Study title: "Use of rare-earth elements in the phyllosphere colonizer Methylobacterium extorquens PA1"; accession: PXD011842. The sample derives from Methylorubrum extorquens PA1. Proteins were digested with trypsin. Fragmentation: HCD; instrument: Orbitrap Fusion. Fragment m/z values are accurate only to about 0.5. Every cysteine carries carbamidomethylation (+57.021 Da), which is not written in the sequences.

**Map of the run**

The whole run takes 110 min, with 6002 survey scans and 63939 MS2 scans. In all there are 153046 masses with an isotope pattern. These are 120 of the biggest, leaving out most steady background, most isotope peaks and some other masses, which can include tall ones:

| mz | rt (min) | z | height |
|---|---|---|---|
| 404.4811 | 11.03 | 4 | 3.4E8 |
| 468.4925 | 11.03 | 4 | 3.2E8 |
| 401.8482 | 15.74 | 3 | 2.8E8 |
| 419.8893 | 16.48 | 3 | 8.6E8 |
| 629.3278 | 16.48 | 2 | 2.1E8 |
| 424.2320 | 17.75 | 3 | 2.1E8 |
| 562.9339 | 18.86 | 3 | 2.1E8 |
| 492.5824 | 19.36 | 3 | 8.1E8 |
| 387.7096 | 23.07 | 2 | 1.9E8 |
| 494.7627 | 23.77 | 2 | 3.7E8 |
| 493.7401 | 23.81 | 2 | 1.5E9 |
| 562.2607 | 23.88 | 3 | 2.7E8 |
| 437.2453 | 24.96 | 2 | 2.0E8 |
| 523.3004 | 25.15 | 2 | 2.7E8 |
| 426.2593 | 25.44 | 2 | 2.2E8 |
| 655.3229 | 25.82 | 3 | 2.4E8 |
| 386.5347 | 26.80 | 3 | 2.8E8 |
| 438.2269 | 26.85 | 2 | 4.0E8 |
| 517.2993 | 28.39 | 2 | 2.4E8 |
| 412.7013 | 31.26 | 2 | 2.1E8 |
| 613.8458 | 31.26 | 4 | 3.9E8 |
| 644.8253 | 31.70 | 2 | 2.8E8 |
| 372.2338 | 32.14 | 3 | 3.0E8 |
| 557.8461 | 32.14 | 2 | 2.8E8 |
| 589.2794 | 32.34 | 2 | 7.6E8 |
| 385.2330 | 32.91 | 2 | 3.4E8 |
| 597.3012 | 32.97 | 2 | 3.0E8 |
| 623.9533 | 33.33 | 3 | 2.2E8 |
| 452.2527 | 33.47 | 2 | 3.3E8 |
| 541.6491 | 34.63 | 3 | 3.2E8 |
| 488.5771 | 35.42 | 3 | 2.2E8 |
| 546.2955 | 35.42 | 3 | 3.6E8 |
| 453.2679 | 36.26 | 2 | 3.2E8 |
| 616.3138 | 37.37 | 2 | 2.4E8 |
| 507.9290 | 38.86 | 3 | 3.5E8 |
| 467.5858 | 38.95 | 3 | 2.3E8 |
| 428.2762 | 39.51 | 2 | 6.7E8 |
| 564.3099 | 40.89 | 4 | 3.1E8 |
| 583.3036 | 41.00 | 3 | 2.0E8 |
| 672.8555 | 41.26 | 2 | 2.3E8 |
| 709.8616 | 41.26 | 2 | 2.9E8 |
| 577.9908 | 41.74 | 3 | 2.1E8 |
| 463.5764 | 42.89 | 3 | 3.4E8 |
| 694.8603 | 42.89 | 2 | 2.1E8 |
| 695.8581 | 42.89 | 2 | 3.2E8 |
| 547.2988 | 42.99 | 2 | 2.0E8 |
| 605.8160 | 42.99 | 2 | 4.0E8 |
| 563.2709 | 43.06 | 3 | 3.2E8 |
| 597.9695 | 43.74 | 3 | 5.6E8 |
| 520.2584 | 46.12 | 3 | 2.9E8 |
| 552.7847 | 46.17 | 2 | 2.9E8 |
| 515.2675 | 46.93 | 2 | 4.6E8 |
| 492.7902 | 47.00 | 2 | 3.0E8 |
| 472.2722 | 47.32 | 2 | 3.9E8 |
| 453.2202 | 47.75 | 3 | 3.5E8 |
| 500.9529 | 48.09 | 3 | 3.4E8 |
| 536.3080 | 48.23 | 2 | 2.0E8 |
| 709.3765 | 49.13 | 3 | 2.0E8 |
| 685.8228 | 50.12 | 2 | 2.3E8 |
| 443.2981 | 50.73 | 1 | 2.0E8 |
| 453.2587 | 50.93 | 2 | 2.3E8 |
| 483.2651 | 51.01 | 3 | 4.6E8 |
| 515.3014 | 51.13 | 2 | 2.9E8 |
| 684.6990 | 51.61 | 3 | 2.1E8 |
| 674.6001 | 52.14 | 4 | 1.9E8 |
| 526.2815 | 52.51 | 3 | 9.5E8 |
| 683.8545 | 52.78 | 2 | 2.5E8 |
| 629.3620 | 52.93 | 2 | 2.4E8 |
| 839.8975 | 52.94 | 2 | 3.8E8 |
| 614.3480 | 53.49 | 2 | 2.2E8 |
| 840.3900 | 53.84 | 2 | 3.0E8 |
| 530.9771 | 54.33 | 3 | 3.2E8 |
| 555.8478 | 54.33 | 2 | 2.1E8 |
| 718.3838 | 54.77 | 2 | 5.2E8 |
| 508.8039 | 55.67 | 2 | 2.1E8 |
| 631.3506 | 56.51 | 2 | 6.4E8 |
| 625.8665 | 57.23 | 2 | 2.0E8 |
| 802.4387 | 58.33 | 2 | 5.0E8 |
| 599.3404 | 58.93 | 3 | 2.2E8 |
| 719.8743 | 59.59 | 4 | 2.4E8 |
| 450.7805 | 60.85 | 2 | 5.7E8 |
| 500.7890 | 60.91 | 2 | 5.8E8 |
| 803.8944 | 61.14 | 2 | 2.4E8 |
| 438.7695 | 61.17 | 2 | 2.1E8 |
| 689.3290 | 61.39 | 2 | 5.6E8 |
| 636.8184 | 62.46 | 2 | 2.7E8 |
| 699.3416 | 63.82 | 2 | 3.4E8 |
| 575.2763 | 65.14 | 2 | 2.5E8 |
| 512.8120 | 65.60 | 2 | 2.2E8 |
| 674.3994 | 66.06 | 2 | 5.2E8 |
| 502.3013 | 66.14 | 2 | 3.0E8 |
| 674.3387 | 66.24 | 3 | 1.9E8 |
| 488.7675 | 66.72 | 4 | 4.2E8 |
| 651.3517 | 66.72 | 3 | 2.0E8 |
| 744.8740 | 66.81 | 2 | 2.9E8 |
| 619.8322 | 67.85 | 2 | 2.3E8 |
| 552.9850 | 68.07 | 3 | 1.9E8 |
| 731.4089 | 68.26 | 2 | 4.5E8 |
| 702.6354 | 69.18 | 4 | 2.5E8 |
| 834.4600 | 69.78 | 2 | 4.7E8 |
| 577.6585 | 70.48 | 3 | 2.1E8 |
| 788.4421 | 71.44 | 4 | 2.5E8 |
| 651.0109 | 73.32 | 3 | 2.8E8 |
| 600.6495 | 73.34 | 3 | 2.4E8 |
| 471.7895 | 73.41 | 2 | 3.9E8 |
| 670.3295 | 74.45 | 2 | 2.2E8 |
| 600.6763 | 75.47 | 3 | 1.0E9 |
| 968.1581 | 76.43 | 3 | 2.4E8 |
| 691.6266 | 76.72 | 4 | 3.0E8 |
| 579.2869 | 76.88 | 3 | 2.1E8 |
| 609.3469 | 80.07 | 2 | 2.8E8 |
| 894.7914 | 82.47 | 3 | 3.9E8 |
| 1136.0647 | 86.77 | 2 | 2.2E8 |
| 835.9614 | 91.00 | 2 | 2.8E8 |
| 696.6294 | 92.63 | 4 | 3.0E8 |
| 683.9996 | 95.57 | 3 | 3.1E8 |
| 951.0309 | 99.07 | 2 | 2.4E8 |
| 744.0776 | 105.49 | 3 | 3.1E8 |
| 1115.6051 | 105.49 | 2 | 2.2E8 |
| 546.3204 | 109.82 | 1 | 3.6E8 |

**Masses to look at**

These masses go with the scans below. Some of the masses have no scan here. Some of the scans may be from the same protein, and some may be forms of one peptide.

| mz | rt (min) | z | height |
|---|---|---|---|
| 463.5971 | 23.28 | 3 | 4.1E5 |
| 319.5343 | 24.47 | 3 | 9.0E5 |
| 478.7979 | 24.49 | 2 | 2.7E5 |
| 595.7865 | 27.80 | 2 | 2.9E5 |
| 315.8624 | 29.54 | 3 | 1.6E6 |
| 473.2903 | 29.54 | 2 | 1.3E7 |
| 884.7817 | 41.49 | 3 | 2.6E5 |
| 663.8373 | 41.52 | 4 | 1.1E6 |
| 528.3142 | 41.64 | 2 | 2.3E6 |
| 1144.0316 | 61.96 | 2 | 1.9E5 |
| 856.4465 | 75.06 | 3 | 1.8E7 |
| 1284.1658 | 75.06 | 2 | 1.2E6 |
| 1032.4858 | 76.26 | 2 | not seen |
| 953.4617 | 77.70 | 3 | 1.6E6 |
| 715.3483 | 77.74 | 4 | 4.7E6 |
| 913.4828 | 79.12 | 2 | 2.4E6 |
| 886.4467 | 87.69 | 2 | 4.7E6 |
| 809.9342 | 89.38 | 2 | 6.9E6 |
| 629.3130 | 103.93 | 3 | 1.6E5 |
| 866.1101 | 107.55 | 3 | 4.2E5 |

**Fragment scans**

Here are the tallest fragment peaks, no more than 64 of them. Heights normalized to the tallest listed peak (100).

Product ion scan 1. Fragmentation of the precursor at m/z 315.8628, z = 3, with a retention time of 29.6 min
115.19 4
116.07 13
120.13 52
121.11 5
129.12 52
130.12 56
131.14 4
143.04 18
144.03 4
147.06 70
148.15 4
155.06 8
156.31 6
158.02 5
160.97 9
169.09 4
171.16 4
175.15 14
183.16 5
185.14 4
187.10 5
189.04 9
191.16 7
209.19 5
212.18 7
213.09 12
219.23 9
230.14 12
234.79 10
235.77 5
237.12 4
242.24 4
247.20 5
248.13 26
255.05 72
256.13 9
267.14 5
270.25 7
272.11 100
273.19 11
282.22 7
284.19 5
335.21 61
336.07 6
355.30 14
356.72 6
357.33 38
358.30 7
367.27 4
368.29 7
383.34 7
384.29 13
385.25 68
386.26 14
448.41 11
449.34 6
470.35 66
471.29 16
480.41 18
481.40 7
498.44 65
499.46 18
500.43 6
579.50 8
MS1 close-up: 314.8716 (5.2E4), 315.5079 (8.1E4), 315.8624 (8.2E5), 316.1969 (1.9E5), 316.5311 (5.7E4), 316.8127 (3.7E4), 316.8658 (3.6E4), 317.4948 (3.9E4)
Top candidate: DRLLISTK (secure, 99%)
Source protein: Aldo/keto reductase (BK022_13730, A0A1S1P582, Methylorubrum extorquens)
Peak annotations: {"y1-H2O": 129.12, "y1-NH3": 130.12, "y1": 147.06, "y2-H2O": 230.14, "y2": 248.13, "b2": 272.11, "y3": 335.21, "a3": 357.33, "b3-H2O": 367.27, "b3": 385.25, "b3 iso1": 386.26, "y4": 448.41, "b4": 498.44, "b4 iso1": 499.46}

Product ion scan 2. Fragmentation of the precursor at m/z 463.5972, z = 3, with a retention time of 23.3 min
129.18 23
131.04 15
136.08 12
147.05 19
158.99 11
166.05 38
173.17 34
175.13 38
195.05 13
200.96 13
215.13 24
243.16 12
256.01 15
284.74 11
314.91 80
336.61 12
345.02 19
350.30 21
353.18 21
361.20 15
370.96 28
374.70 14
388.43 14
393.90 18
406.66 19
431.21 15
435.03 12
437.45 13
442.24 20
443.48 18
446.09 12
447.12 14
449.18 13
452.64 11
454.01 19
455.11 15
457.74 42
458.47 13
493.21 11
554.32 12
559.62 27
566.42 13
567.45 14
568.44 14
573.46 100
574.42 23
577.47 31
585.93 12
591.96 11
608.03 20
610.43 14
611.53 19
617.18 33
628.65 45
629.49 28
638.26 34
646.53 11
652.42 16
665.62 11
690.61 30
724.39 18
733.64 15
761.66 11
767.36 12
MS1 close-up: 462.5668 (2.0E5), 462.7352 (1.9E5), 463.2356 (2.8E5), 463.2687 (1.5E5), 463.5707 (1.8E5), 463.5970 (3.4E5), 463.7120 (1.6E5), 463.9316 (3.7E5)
Top candidate: RTFATLAPAERR (secure, 99%)
Source protein: Uncharacterized protein (KEC54_08730, A0AAX3WJ37, Methylorubrum extorquens)
Peak annotations: {"a1": 129.18, "y1": 175.13, "y5(2+)": 314.91, "y6(2+)": 350.30, "y9(2+)": 493.21, "y10(2+)": 566.42, "b5": 577.47, "b11(2+) or y11-H2O(2+)": 608.03, "y11(2+)": 617.18, "y5": 628.65, "b6": 690.61, "b7": 761.66}

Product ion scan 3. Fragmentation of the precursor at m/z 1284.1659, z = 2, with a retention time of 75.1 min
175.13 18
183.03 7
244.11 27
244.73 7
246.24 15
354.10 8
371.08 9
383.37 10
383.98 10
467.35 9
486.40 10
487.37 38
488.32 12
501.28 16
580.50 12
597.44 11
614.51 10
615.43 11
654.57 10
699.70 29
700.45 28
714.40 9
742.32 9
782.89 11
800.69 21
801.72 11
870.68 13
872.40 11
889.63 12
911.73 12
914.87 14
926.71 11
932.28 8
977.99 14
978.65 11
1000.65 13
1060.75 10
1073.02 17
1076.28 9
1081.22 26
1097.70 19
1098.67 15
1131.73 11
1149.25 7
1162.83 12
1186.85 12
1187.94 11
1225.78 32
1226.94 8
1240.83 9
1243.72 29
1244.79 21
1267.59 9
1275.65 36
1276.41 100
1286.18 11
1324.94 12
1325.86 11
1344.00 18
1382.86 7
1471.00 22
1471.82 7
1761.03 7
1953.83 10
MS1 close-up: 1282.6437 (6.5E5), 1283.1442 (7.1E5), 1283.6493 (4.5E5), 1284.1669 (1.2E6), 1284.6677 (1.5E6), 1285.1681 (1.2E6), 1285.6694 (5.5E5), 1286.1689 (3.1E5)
Top candidate: NEEQLKQNLGAVGWSLTPDQIAR (secure, 99%)
Source protein: Aldo/keto reductase (BK022_13730, A0A1S1P582, Methylorubrum extorquens)
Peak annotations: {"y1": 175.13, "b2": 244.11, "y2": 246.24, "y4": 487.37, "y4 iso1": 488.32, "b4": 501.28, "b5-NH3": 597.44, "b5": 614.51, "y6": 699.70, "a6": 714.40, "b6": 742.32, "y7": 800.69, "y7 iso1": 801.72, "b7": 870.68, "y18(2+)": 977.99, "y9": 1000.65, "b9": 1097.70, "b9 iso1": 1098.67, "y21(2+)": 1162.83, "y10": 1186.85, "b11": 1225.78, "b11 iso1": 1226.94, "y11": 1243.72, "y11 iso1": 1244.79, "prec-H2O(2+)": 1275.65, "b12 or y12-H2O": 1324.94, "y14": 1471.00, "y14 iso1": 1471.82}

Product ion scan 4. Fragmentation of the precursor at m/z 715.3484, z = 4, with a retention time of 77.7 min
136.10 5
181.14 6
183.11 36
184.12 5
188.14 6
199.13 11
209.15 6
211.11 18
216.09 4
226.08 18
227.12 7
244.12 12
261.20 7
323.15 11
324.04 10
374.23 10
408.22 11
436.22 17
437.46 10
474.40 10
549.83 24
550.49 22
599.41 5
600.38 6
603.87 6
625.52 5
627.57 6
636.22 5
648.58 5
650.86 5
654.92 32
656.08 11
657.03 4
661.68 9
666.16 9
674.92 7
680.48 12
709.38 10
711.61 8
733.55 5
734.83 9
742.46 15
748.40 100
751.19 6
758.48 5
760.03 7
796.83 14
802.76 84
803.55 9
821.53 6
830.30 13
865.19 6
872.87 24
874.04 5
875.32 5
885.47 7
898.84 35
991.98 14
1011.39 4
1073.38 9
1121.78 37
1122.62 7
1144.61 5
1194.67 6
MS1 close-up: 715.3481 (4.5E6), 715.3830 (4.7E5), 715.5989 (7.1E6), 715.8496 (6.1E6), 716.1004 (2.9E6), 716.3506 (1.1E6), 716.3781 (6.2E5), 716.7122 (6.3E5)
Top candidate: ENPIYPYWHQIGFDERNPKPTAW (secure, 99%)
Source protein: Aldo/keto reductase (BK022_13730, A0A1S1P582, Methylorubrum extorquens)
Peak annotations: {"imm(Y)": 136.10, "a2": 216.09, "b2-H2O": 226.08, "b2": 244.12, "b3-H2O": 323.15, "b4-H2O": 436.22, "y4": 474.40, "y9(2+)": 549.83, "y16(3+)": 661.68, "y12(2+)": 709.38, "y18(3+)": 748.40, "y19(3+)": 802.76, "y14(2+)": 830.30, "y21(3+) or b14-NH3(2+)": 872.87, "y15(2+)": 898.84, "y16(2+)": 991.98, "y17(2+)": 1073.38, "y18(2+)": 1121.78}

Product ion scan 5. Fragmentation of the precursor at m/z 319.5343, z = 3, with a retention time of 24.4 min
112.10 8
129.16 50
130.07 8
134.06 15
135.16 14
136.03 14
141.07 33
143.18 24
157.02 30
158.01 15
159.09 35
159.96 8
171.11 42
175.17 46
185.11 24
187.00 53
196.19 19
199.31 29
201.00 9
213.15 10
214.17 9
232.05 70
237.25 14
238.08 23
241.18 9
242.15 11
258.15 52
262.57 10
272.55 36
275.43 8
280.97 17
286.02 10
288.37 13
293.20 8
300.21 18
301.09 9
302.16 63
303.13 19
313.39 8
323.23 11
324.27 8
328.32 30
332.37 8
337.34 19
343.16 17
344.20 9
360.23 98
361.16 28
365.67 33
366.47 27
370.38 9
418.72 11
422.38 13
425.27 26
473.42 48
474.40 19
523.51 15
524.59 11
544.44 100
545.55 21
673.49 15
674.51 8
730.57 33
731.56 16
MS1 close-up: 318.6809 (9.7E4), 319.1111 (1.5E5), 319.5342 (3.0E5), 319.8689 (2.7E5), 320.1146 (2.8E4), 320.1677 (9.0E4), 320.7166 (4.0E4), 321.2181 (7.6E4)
Top candidate: ILGEAIKGR (secure, 99%)
Source protein: Aldo/keto reductase (BK022_13730, A0A1S1P582, Methylorubrum extorquens)
Peak annotations: {"y1": 175.17, "a2": 199.31, "y2": 232.05, "y4(2+)": 237.25, "y5(2+)": 272.55, "prec-H2O(3+)": 313.39, "y6(2+)": 337.34, "y3": 360.23, "y3 iso1": 361.16, "y7(2+)": 365.67, "y8(2+)": 422.38, "y4": 473.42, "y4 iso1": 474.40, "y5": 544.44, "y5 iso1": 545.55, "y6": 673.49, "y6 iso1": 674.51, "y7": 730.57, "y7 iso1": 731.56}

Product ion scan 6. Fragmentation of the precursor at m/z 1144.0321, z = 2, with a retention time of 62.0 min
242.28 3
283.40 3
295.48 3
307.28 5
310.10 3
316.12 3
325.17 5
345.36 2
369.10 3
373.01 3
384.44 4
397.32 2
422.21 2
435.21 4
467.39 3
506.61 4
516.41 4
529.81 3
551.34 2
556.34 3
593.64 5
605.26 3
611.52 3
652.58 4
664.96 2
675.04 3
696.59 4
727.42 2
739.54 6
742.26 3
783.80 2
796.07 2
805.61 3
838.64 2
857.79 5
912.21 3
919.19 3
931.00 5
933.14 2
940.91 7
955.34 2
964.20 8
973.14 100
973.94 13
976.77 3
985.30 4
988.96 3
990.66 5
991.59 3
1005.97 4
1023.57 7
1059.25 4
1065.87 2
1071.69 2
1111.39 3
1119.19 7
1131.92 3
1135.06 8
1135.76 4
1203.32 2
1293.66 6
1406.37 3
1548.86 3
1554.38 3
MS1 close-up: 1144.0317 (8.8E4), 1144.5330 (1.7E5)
Top candidate: LGATPPDSPGTPVEADFEAQCK (probable, 90%)
Source protein: Uncharacterized protein (KEC54_08730, A0AAX3WJ37, Methylorubrum extorquens)
Peak annotations: {"b3": 242.28, "y2": 307.28, "y3": 435.21, "b7": 652.58, "b8": 739.54, "y18(2+)": 973.14, "y20(2+)": 1059.25, "prec-H2O(2+)": 1135.06, "y11": 1293.66, "y14": 1548.86}

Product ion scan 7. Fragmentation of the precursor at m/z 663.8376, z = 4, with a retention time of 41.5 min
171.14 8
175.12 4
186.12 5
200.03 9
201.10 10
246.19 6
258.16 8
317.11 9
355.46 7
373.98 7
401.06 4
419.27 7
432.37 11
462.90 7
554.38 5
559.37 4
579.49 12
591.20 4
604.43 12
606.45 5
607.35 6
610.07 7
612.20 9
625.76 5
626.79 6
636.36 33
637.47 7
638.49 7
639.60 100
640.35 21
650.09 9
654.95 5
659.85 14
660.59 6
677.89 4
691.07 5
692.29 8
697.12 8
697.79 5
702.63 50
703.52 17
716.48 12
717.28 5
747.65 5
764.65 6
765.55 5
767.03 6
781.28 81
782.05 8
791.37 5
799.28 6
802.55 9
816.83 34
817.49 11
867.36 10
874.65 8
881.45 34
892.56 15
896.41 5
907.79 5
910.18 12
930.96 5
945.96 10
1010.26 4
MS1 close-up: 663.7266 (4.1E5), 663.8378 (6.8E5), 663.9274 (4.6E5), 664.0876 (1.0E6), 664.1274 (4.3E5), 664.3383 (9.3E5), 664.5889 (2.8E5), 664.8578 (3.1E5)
Top candidate: RAVGEALARPGGAAPGEAEGAQGFDAAR (secure, 98%)
Source protein: Uncharacterized protein (KEC54_08730, A0AAX3WJ37, Methylorubrum extorquens)
Peak annotations: {"y1": 175.12, "y2": 246.19, "y3": 317.11, "y4": 432.37, "b9(2+)": 462.90, "y5": 579.49, "y6": 636.36, "y6 iso1": 637.47, "b14(2+)": 639.60, "b23(3+)": 692.29, "b16(2+)": 716.48, "y7": 764.65, "b17(2+)": 781.28, "b18(2+) or y18(2+)": 816.83, "y8-H2O": 817.49, "b19(2+)": 881.45, "y9": 892.56}

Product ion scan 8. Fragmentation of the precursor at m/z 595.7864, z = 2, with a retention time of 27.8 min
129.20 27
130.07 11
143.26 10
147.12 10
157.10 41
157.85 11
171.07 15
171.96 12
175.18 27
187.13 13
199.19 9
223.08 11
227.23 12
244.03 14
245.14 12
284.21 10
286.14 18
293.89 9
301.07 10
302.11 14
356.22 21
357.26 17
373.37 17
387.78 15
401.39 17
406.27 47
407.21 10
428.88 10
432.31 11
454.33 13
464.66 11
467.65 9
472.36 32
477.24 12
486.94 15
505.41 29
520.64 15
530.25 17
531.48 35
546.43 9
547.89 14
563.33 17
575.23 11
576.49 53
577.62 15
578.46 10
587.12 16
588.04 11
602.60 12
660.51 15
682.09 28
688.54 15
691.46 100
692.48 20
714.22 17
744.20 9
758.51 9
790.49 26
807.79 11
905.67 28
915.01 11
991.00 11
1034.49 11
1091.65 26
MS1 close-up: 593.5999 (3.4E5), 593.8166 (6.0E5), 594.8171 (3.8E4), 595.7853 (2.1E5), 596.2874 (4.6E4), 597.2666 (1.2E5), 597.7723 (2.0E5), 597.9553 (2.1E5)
Top candidate: VGEDVN[Deamidated]AVGSSR (secure, 98%)
Source protein: Aldo/keto reductase (BK022_13730, A0A1S1P582, Methylorubrum extorquens)
Peak annotations: {"a2": 129.20, "b2": 157.10, "y1": 175.18, "b3": 286.14, "a4": 373.37, "b4": 401.39, "y4": 406.27, "y4 iso1": 407.21, "a5": 472.36, "y5": 505.41, "y11(2+)": 546.43, "y6": 576.49, "y6 iso1": 577.62, "prec-H2O(2+)": 587.12, "y7": 691.46, "y7 iso1": 692.48, "y8": 790.49, "y9": 905.67, "y10": 1034.49, "y11": 1091.65}

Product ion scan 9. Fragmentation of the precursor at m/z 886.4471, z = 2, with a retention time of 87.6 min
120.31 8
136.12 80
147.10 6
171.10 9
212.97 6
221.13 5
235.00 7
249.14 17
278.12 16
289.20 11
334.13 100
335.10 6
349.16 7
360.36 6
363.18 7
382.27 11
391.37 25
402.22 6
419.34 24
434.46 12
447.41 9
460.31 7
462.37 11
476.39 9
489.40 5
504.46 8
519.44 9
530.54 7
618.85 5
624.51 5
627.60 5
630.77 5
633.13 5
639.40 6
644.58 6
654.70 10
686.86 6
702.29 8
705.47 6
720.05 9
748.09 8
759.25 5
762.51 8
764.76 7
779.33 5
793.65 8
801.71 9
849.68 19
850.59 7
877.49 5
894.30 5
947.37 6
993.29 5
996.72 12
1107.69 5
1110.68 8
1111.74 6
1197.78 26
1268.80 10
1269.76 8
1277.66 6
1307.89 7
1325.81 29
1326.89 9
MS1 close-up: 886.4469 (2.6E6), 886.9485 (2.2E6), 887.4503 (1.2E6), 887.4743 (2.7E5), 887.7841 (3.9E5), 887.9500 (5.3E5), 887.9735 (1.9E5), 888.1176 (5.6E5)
Top candidate: IGYIGASNFSGWQLMK (secure, 99%)
Source protein: Aldo/keto reductase (BK022_13730, A0A1S1P582, Methylorubrum extorquens)
Peak annotations: {"imm(F)": 120.31, "imm(Y)": 136.12, "y1": 147.10, "b2": 171.10, "y2": 278.12, "b3": 334.13, "y3": 391.37, "a4": 419.34, "b4": 447.41, "a5": 476.39, "b5": 504.46, "y4": 519.44, "b7-H2O": 644.58, "y12-H2O(2+)": 654.70, "y5": 705.47, "y13(2+)": 720.05, "y6": 762.51, "y14(2+)": 801.71, "y7": 849.68, "y7 iso1": 850.59, "prec-H2O(2+)": 877.49, "y8": 996.72, "y9": 1110.68, "y9 iso1": 1111.74, "y10": 1197.78, "y11": 1268.80, "y11 iso1": 1269.76, "y12-H2O": 1307.89, "y12": 1325.81, "y12 iso1": 1326.89}

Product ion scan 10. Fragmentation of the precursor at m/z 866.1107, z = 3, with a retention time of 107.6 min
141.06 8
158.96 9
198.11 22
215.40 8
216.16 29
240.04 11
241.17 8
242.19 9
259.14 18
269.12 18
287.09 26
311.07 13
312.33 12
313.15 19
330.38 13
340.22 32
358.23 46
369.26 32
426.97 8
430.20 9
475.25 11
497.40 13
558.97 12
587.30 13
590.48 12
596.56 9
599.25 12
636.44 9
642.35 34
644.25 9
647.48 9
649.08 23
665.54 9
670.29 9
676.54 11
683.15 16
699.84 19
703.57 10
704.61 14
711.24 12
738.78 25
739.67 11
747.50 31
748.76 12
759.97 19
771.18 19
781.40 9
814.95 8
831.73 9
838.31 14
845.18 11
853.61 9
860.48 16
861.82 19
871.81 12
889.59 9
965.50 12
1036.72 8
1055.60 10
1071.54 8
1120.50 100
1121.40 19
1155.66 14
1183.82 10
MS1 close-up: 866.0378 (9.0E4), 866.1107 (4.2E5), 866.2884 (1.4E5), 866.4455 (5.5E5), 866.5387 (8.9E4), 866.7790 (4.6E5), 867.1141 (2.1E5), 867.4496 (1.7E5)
Top candidate: ASGAAPAAAWIEGFLEDSGTVLIHGR (secure, 99%)
Source protein: Uncharacterized protein (KEC54_08730, A0AAX3WJ37, Methylorubrum extorquens)
Peak annotations: {"b2-H2O": 141.06, "b3-H2O": 198.11, "b3": 216.16, "b4-H2O": 269.12, "b4": 287.09, "b5-H2O": 340.22, "b5": 358.23, "y3": 369.26, "y8(2+)": 426.97, "y12(2+)": 649.08, "y6-H2O": 676.54, "y21(3+)": 747.50, "prec-H2O(3+)": 860.48, "y17(2+)": 965.50, "y20(2+)": 1071.54, "y21(2+)": 1120.50, "y22(2+)": 1155.66}

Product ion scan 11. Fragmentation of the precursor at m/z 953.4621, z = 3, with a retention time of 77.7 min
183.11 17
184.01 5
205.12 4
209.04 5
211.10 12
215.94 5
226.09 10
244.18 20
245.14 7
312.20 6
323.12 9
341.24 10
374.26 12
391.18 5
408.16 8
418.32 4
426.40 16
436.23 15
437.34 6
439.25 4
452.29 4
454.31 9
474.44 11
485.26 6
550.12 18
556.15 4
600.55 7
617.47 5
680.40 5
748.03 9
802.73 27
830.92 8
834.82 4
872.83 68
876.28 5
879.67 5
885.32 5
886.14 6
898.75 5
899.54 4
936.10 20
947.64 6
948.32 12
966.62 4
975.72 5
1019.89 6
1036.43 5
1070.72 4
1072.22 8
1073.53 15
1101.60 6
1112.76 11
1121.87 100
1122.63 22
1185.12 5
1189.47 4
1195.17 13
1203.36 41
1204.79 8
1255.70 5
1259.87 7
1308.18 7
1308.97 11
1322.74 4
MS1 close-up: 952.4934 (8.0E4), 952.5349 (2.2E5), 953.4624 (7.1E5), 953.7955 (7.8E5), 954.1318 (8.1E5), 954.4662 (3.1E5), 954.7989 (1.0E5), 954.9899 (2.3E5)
The same neutral mass as scan 4, in a different charge state and at about the same time. Recurring here: that scan's b2, y4, y9(2+), y15(2+), y18(2+) and y19(3+).
Top candidate: ENPIYPYWHQIGFDERNPKPTAW (secure, 99%)
Source protein: Aldo/keto reductase (BK022_13730, A0A1S1P582, Methylorubrum extorquens)
Peak annotations: {"y1": 205.12, "b2-H2O": 226.09, "b2": 244.18, "b3-H2O": 323.12, "b3": 341.24, "a4": 426.40, "b4-H2O": 436.23, "b4": 454.31, "y4": 474.44, "y9(2+)": 550.12, "b5": 617.47, "y19(3+)": 802.73, "y21(3+)": 872.83, "y15(2+)": 898.75, "prec-H2O(3+)": 947.64, "y18-H2O(2+)": 1112.76, "y18(2+)": 1121.87, "y19(2+)": 1203.36, "y20(2+)": 1259.87, "y21(2+)": 1308.18}

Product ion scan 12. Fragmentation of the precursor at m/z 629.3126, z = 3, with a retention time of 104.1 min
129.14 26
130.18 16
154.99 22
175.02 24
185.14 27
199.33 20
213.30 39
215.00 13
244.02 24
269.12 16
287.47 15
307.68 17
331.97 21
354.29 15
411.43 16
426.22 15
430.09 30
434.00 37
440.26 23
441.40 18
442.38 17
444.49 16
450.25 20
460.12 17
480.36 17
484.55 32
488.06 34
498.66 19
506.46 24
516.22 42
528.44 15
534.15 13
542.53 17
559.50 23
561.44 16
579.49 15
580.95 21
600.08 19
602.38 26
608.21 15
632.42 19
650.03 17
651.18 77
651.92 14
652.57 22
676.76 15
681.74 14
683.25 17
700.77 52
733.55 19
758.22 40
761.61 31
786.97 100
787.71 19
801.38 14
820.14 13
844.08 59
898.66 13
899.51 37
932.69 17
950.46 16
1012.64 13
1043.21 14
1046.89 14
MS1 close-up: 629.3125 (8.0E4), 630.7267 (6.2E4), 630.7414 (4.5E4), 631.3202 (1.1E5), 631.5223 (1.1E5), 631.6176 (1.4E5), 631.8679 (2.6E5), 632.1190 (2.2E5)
Top candidate: AGADGDVFAAIHEAMAALR (secure, 99%)
Source protein: Uncharacterized protein (KEC54_08730, A0AAX3WJ37, Methylorubrum extorquens)
Peak annotations: {"b2": 129.14, "y1": 175.02, "y4": 430.09, "y9(2+)": 506.46, "y5": 561.44, "y6": 632.42, "y12(2+)": 651.18, "y13(2+)": 700.77, "y14(2+)": 758.22, "y7": 761.61, "y16(2+)": 844.08}

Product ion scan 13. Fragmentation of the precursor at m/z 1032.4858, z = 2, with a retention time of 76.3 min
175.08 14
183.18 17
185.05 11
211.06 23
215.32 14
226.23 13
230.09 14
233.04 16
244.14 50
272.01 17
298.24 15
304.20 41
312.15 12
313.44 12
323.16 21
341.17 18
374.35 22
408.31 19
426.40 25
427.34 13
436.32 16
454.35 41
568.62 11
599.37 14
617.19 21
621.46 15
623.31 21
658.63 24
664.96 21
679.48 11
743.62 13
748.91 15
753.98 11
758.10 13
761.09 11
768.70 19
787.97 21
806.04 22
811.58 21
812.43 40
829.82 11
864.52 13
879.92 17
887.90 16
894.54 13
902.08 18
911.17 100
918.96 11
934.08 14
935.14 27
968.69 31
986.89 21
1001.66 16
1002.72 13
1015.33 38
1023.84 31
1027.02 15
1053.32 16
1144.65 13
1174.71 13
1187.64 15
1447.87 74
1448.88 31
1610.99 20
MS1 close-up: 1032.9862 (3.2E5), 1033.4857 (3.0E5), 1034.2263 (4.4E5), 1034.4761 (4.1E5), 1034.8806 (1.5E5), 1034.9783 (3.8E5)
Against scan 11, this peptide measures about 794.41 Da lighter. Recurring here: scan 11's b2, b3, b4 and b5. Moved by the same mass, divided by the ion's charge: scan 11's y19(2+) to 806.04 (y12(2+) here), y21(2+) to 911.17 (y14(2+) here).
Top candidate: ENPIYPYWHQIGFDER (secure, 99%)
Source protein: Aldo/keto reductase (BK022_13730, A0A1S1P582, Methylorubrum extorquens)
Peak annotations: {"y1": 175.08, "b2-H2O": 226.23, "b2": 244.14, "y2": 304.20, "b3-H2O": 323.16, "b3": 341.17, "a4": 426.40, "b4-H2O": 436.32, "b4": 454.35, "b5-H2O": 599.37, "b5": 617.19, "y5": 623.31, "b10(2+)": 664.96, "y12(2+)": 806.04, "y7": 864.52, "y14(2+)": 911.17, "y8": 1001.66, "prec-H2O(2+)": 1023.84, "y9": 1187.64, "y11": 1447.87, "y11 iso1": 1448.88, "y12": 1610.99}

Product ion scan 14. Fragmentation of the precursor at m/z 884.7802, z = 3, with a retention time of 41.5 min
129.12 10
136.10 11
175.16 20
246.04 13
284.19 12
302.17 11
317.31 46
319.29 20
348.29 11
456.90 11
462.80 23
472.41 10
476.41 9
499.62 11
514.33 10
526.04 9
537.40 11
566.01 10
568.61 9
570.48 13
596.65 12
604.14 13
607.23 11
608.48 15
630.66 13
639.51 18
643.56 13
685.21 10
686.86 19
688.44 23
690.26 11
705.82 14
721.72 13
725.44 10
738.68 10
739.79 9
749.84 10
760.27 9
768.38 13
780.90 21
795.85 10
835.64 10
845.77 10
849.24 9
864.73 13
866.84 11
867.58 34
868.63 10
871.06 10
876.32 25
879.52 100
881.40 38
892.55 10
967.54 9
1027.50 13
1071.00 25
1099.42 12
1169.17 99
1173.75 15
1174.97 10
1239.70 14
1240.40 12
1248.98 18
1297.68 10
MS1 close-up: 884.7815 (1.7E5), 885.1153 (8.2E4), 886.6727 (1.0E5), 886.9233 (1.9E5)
Same neutral mass as scan 7, at another charge and at about the same time. The peaks in common include that scan's b9(2+), b14(2+), b17(2+), b19(2+), y1, y2, y3 and y9.
Top candidate: RAVGEALARPGGAAPGEAEGAQGFDAAR (probable, 90%)
Source protein: Uncharacterized protein (KEC54_08730, A0AAX3WJ37, Methylorubrum extorquens)
Peak annotations: {"a1": 129.12, "y1": 175.16, "y2": 246.04, "y3": 317.31, "b9(2+)": 462.80, "b12(2+)": 568.61, "b13(2+)": 604.14, "b14(2+)": 639.51, "b8": 768.38, "b17(2+)": 780.90, "y8": 835.64, "b19(2+)": 881.40, "y9": 892.55, "y23(2+)": 1071.00, "b27(2+) or y27-H2O(2+)": 1239.70, "y27(2+)": 1248.98}

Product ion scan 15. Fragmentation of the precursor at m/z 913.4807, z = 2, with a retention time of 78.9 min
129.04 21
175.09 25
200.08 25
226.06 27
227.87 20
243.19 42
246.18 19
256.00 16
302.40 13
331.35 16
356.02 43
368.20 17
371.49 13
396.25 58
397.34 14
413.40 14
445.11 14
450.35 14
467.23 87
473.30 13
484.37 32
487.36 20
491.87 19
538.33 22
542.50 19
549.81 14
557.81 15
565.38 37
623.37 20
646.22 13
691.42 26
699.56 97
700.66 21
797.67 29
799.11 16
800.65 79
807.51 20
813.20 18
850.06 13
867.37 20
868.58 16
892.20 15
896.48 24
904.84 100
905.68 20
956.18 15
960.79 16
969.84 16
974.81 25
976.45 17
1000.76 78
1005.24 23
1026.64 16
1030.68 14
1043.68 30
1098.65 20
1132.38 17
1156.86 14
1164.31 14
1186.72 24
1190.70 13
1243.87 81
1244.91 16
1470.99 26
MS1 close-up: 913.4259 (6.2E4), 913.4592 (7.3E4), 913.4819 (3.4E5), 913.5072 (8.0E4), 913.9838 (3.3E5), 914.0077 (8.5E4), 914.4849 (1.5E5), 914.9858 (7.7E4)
Relative to scan 3, the neutral mass is about 741.37 Da lighter. Shared peaks include scan 3's y2, y4, y6, y7, y9, y10, y11 and y14. Shifted by that mass: scan 3's b11 to 484.37 (b5 here).
Top candidate: QNLGAVGWSLTPDQIAR (secure, 99%)
Source protein: Aldo/keto reductase (BK022_13730, A0A1S1P582, Methylorubrum extorquens)
Peak annotations: {"y1": 175.09, "b2-NH3": 226.06, "b2": 243.19, "y2": 246.18, "b4-NH3": 396.25, "b4-NH3 iso1": 397.34, "b4": 413.40, "b5-NH3": 467.23, "b5": 484.37, "y4": 487.36, "b6-H2O": 565.38, "b7-NH3": 623.37, "y6": 699.56, "y6 iso1": 700.66, "y7": 800.65, "b9-NH3 or y8-NH3": 896.48, "prec-H2O(2+)": 904.84, "y9": 1000.76, "b10": 1026.64, "y10": 1186.72, "y11": 1243.87, "y11 iso1": 1244.91, "y14": 1470.99}

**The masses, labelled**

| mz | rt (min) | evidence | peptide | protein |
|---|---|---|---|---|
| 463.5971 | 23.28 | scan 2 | RTFATLAPAERR | Uncharacterized protein (A0AAX3WJ37) |
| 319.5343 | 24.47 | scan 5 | ILGEAIKGR | Aldo/keto reductase (A0A1S1P582) |
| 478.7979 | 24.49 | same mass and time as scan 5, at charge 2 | ILGEAIKGR | Aldo/keto reductase (A0A1S1P582) |
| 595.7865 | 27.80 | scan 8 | VGEDVN[Deamidated]AVGSSR | Aldo/keto reductase (A0A1S1P582) |
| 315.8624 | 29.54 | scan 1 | DRLLISTK | Aldo/keto reductase (A0A1S1P582) |
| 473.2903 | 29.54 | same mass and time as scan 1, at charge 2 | DRLLISTK | Aldo/keto reductase (A0A1S1P582) |
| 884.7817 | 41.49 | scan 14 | RAVGEALARPGGAAPGEAEGAQGFDAAR | Uncharacterized protein (A0AAX3WJ37) |
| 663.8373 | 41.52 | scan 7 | RAVGEALARPGGAAPGEAEGAQGFDAAR | Uncharacterized protein (A0AAX3WJ37) |
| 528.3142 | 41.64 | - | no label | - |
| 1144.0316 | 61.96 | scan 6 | LGATPPDSPGTPVEADFEAQCK | Uncharacterized protein (A0AAX3WJ37) |
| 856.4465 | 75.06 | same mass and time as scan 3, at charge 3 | NEEQLKQNLGAVGWSLTPDQIAR | Aldo/keto reductase (A0A1S1P582) |
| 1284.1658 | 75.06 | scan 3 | NEEQLKQNLGAVGWSLTPDQIAR | Aldo/keto reductase (A0A1S1P582) |
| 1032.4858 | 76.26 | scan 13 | ENPIYPYWHQIGFDER | Aldo/keto reductase (A0A1S1P582) |
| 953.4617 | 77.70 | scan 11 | ENPIYPYWHQIGFDERNPKPTAW | Aldo/keto reductase (A0A1S1P582) |
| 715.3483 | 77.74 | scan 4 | ENPIYPYWHQIGFDERNPKPTAW | Aldo/keto reductase (A0A1S1P582) |
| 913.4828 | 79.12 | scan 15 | QNLGAVGWSLTPDQIAR | Aldo/keto reductase (A0A1S1P582) |
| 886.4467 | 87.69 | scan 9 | IGYIGASNFSGWQLMK | Aldo/keto reductase (A0A1S1P582) |
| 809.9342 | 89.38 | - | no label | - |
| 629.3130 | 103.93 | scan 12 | AGADGDVFAAIHEAMAALR | Uncharacterized protein (A0AAX3WJ37) |
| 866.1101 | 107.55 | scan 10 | ASGAAPAAAWIEGFLEDSGTVLIHGR | Uncharacterized protein (A0AAX3WJ37) |

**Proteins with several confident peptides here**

- Scans 1, 3, 4, 5, 8, 9, 11, 13 and 15: 8 peptides of Aldo/keto reductase (BK022_13730, A0A1S1P582, Methylorubrum extorquens). These scans cover residues 70-78, 80-87, 92-103, 152-167, 293-315 and 322-344 of its 344 residues.
- Scans 2, 6, 7, 10, 12 and 14: 5 peptides of Uncharacterized protein (KEC54_08730, A0AAX3WJ37, Methylorubrum extorquens). These scans cover residues 172-190, 376-397, 655-680 and 707-745 of its 773 residues.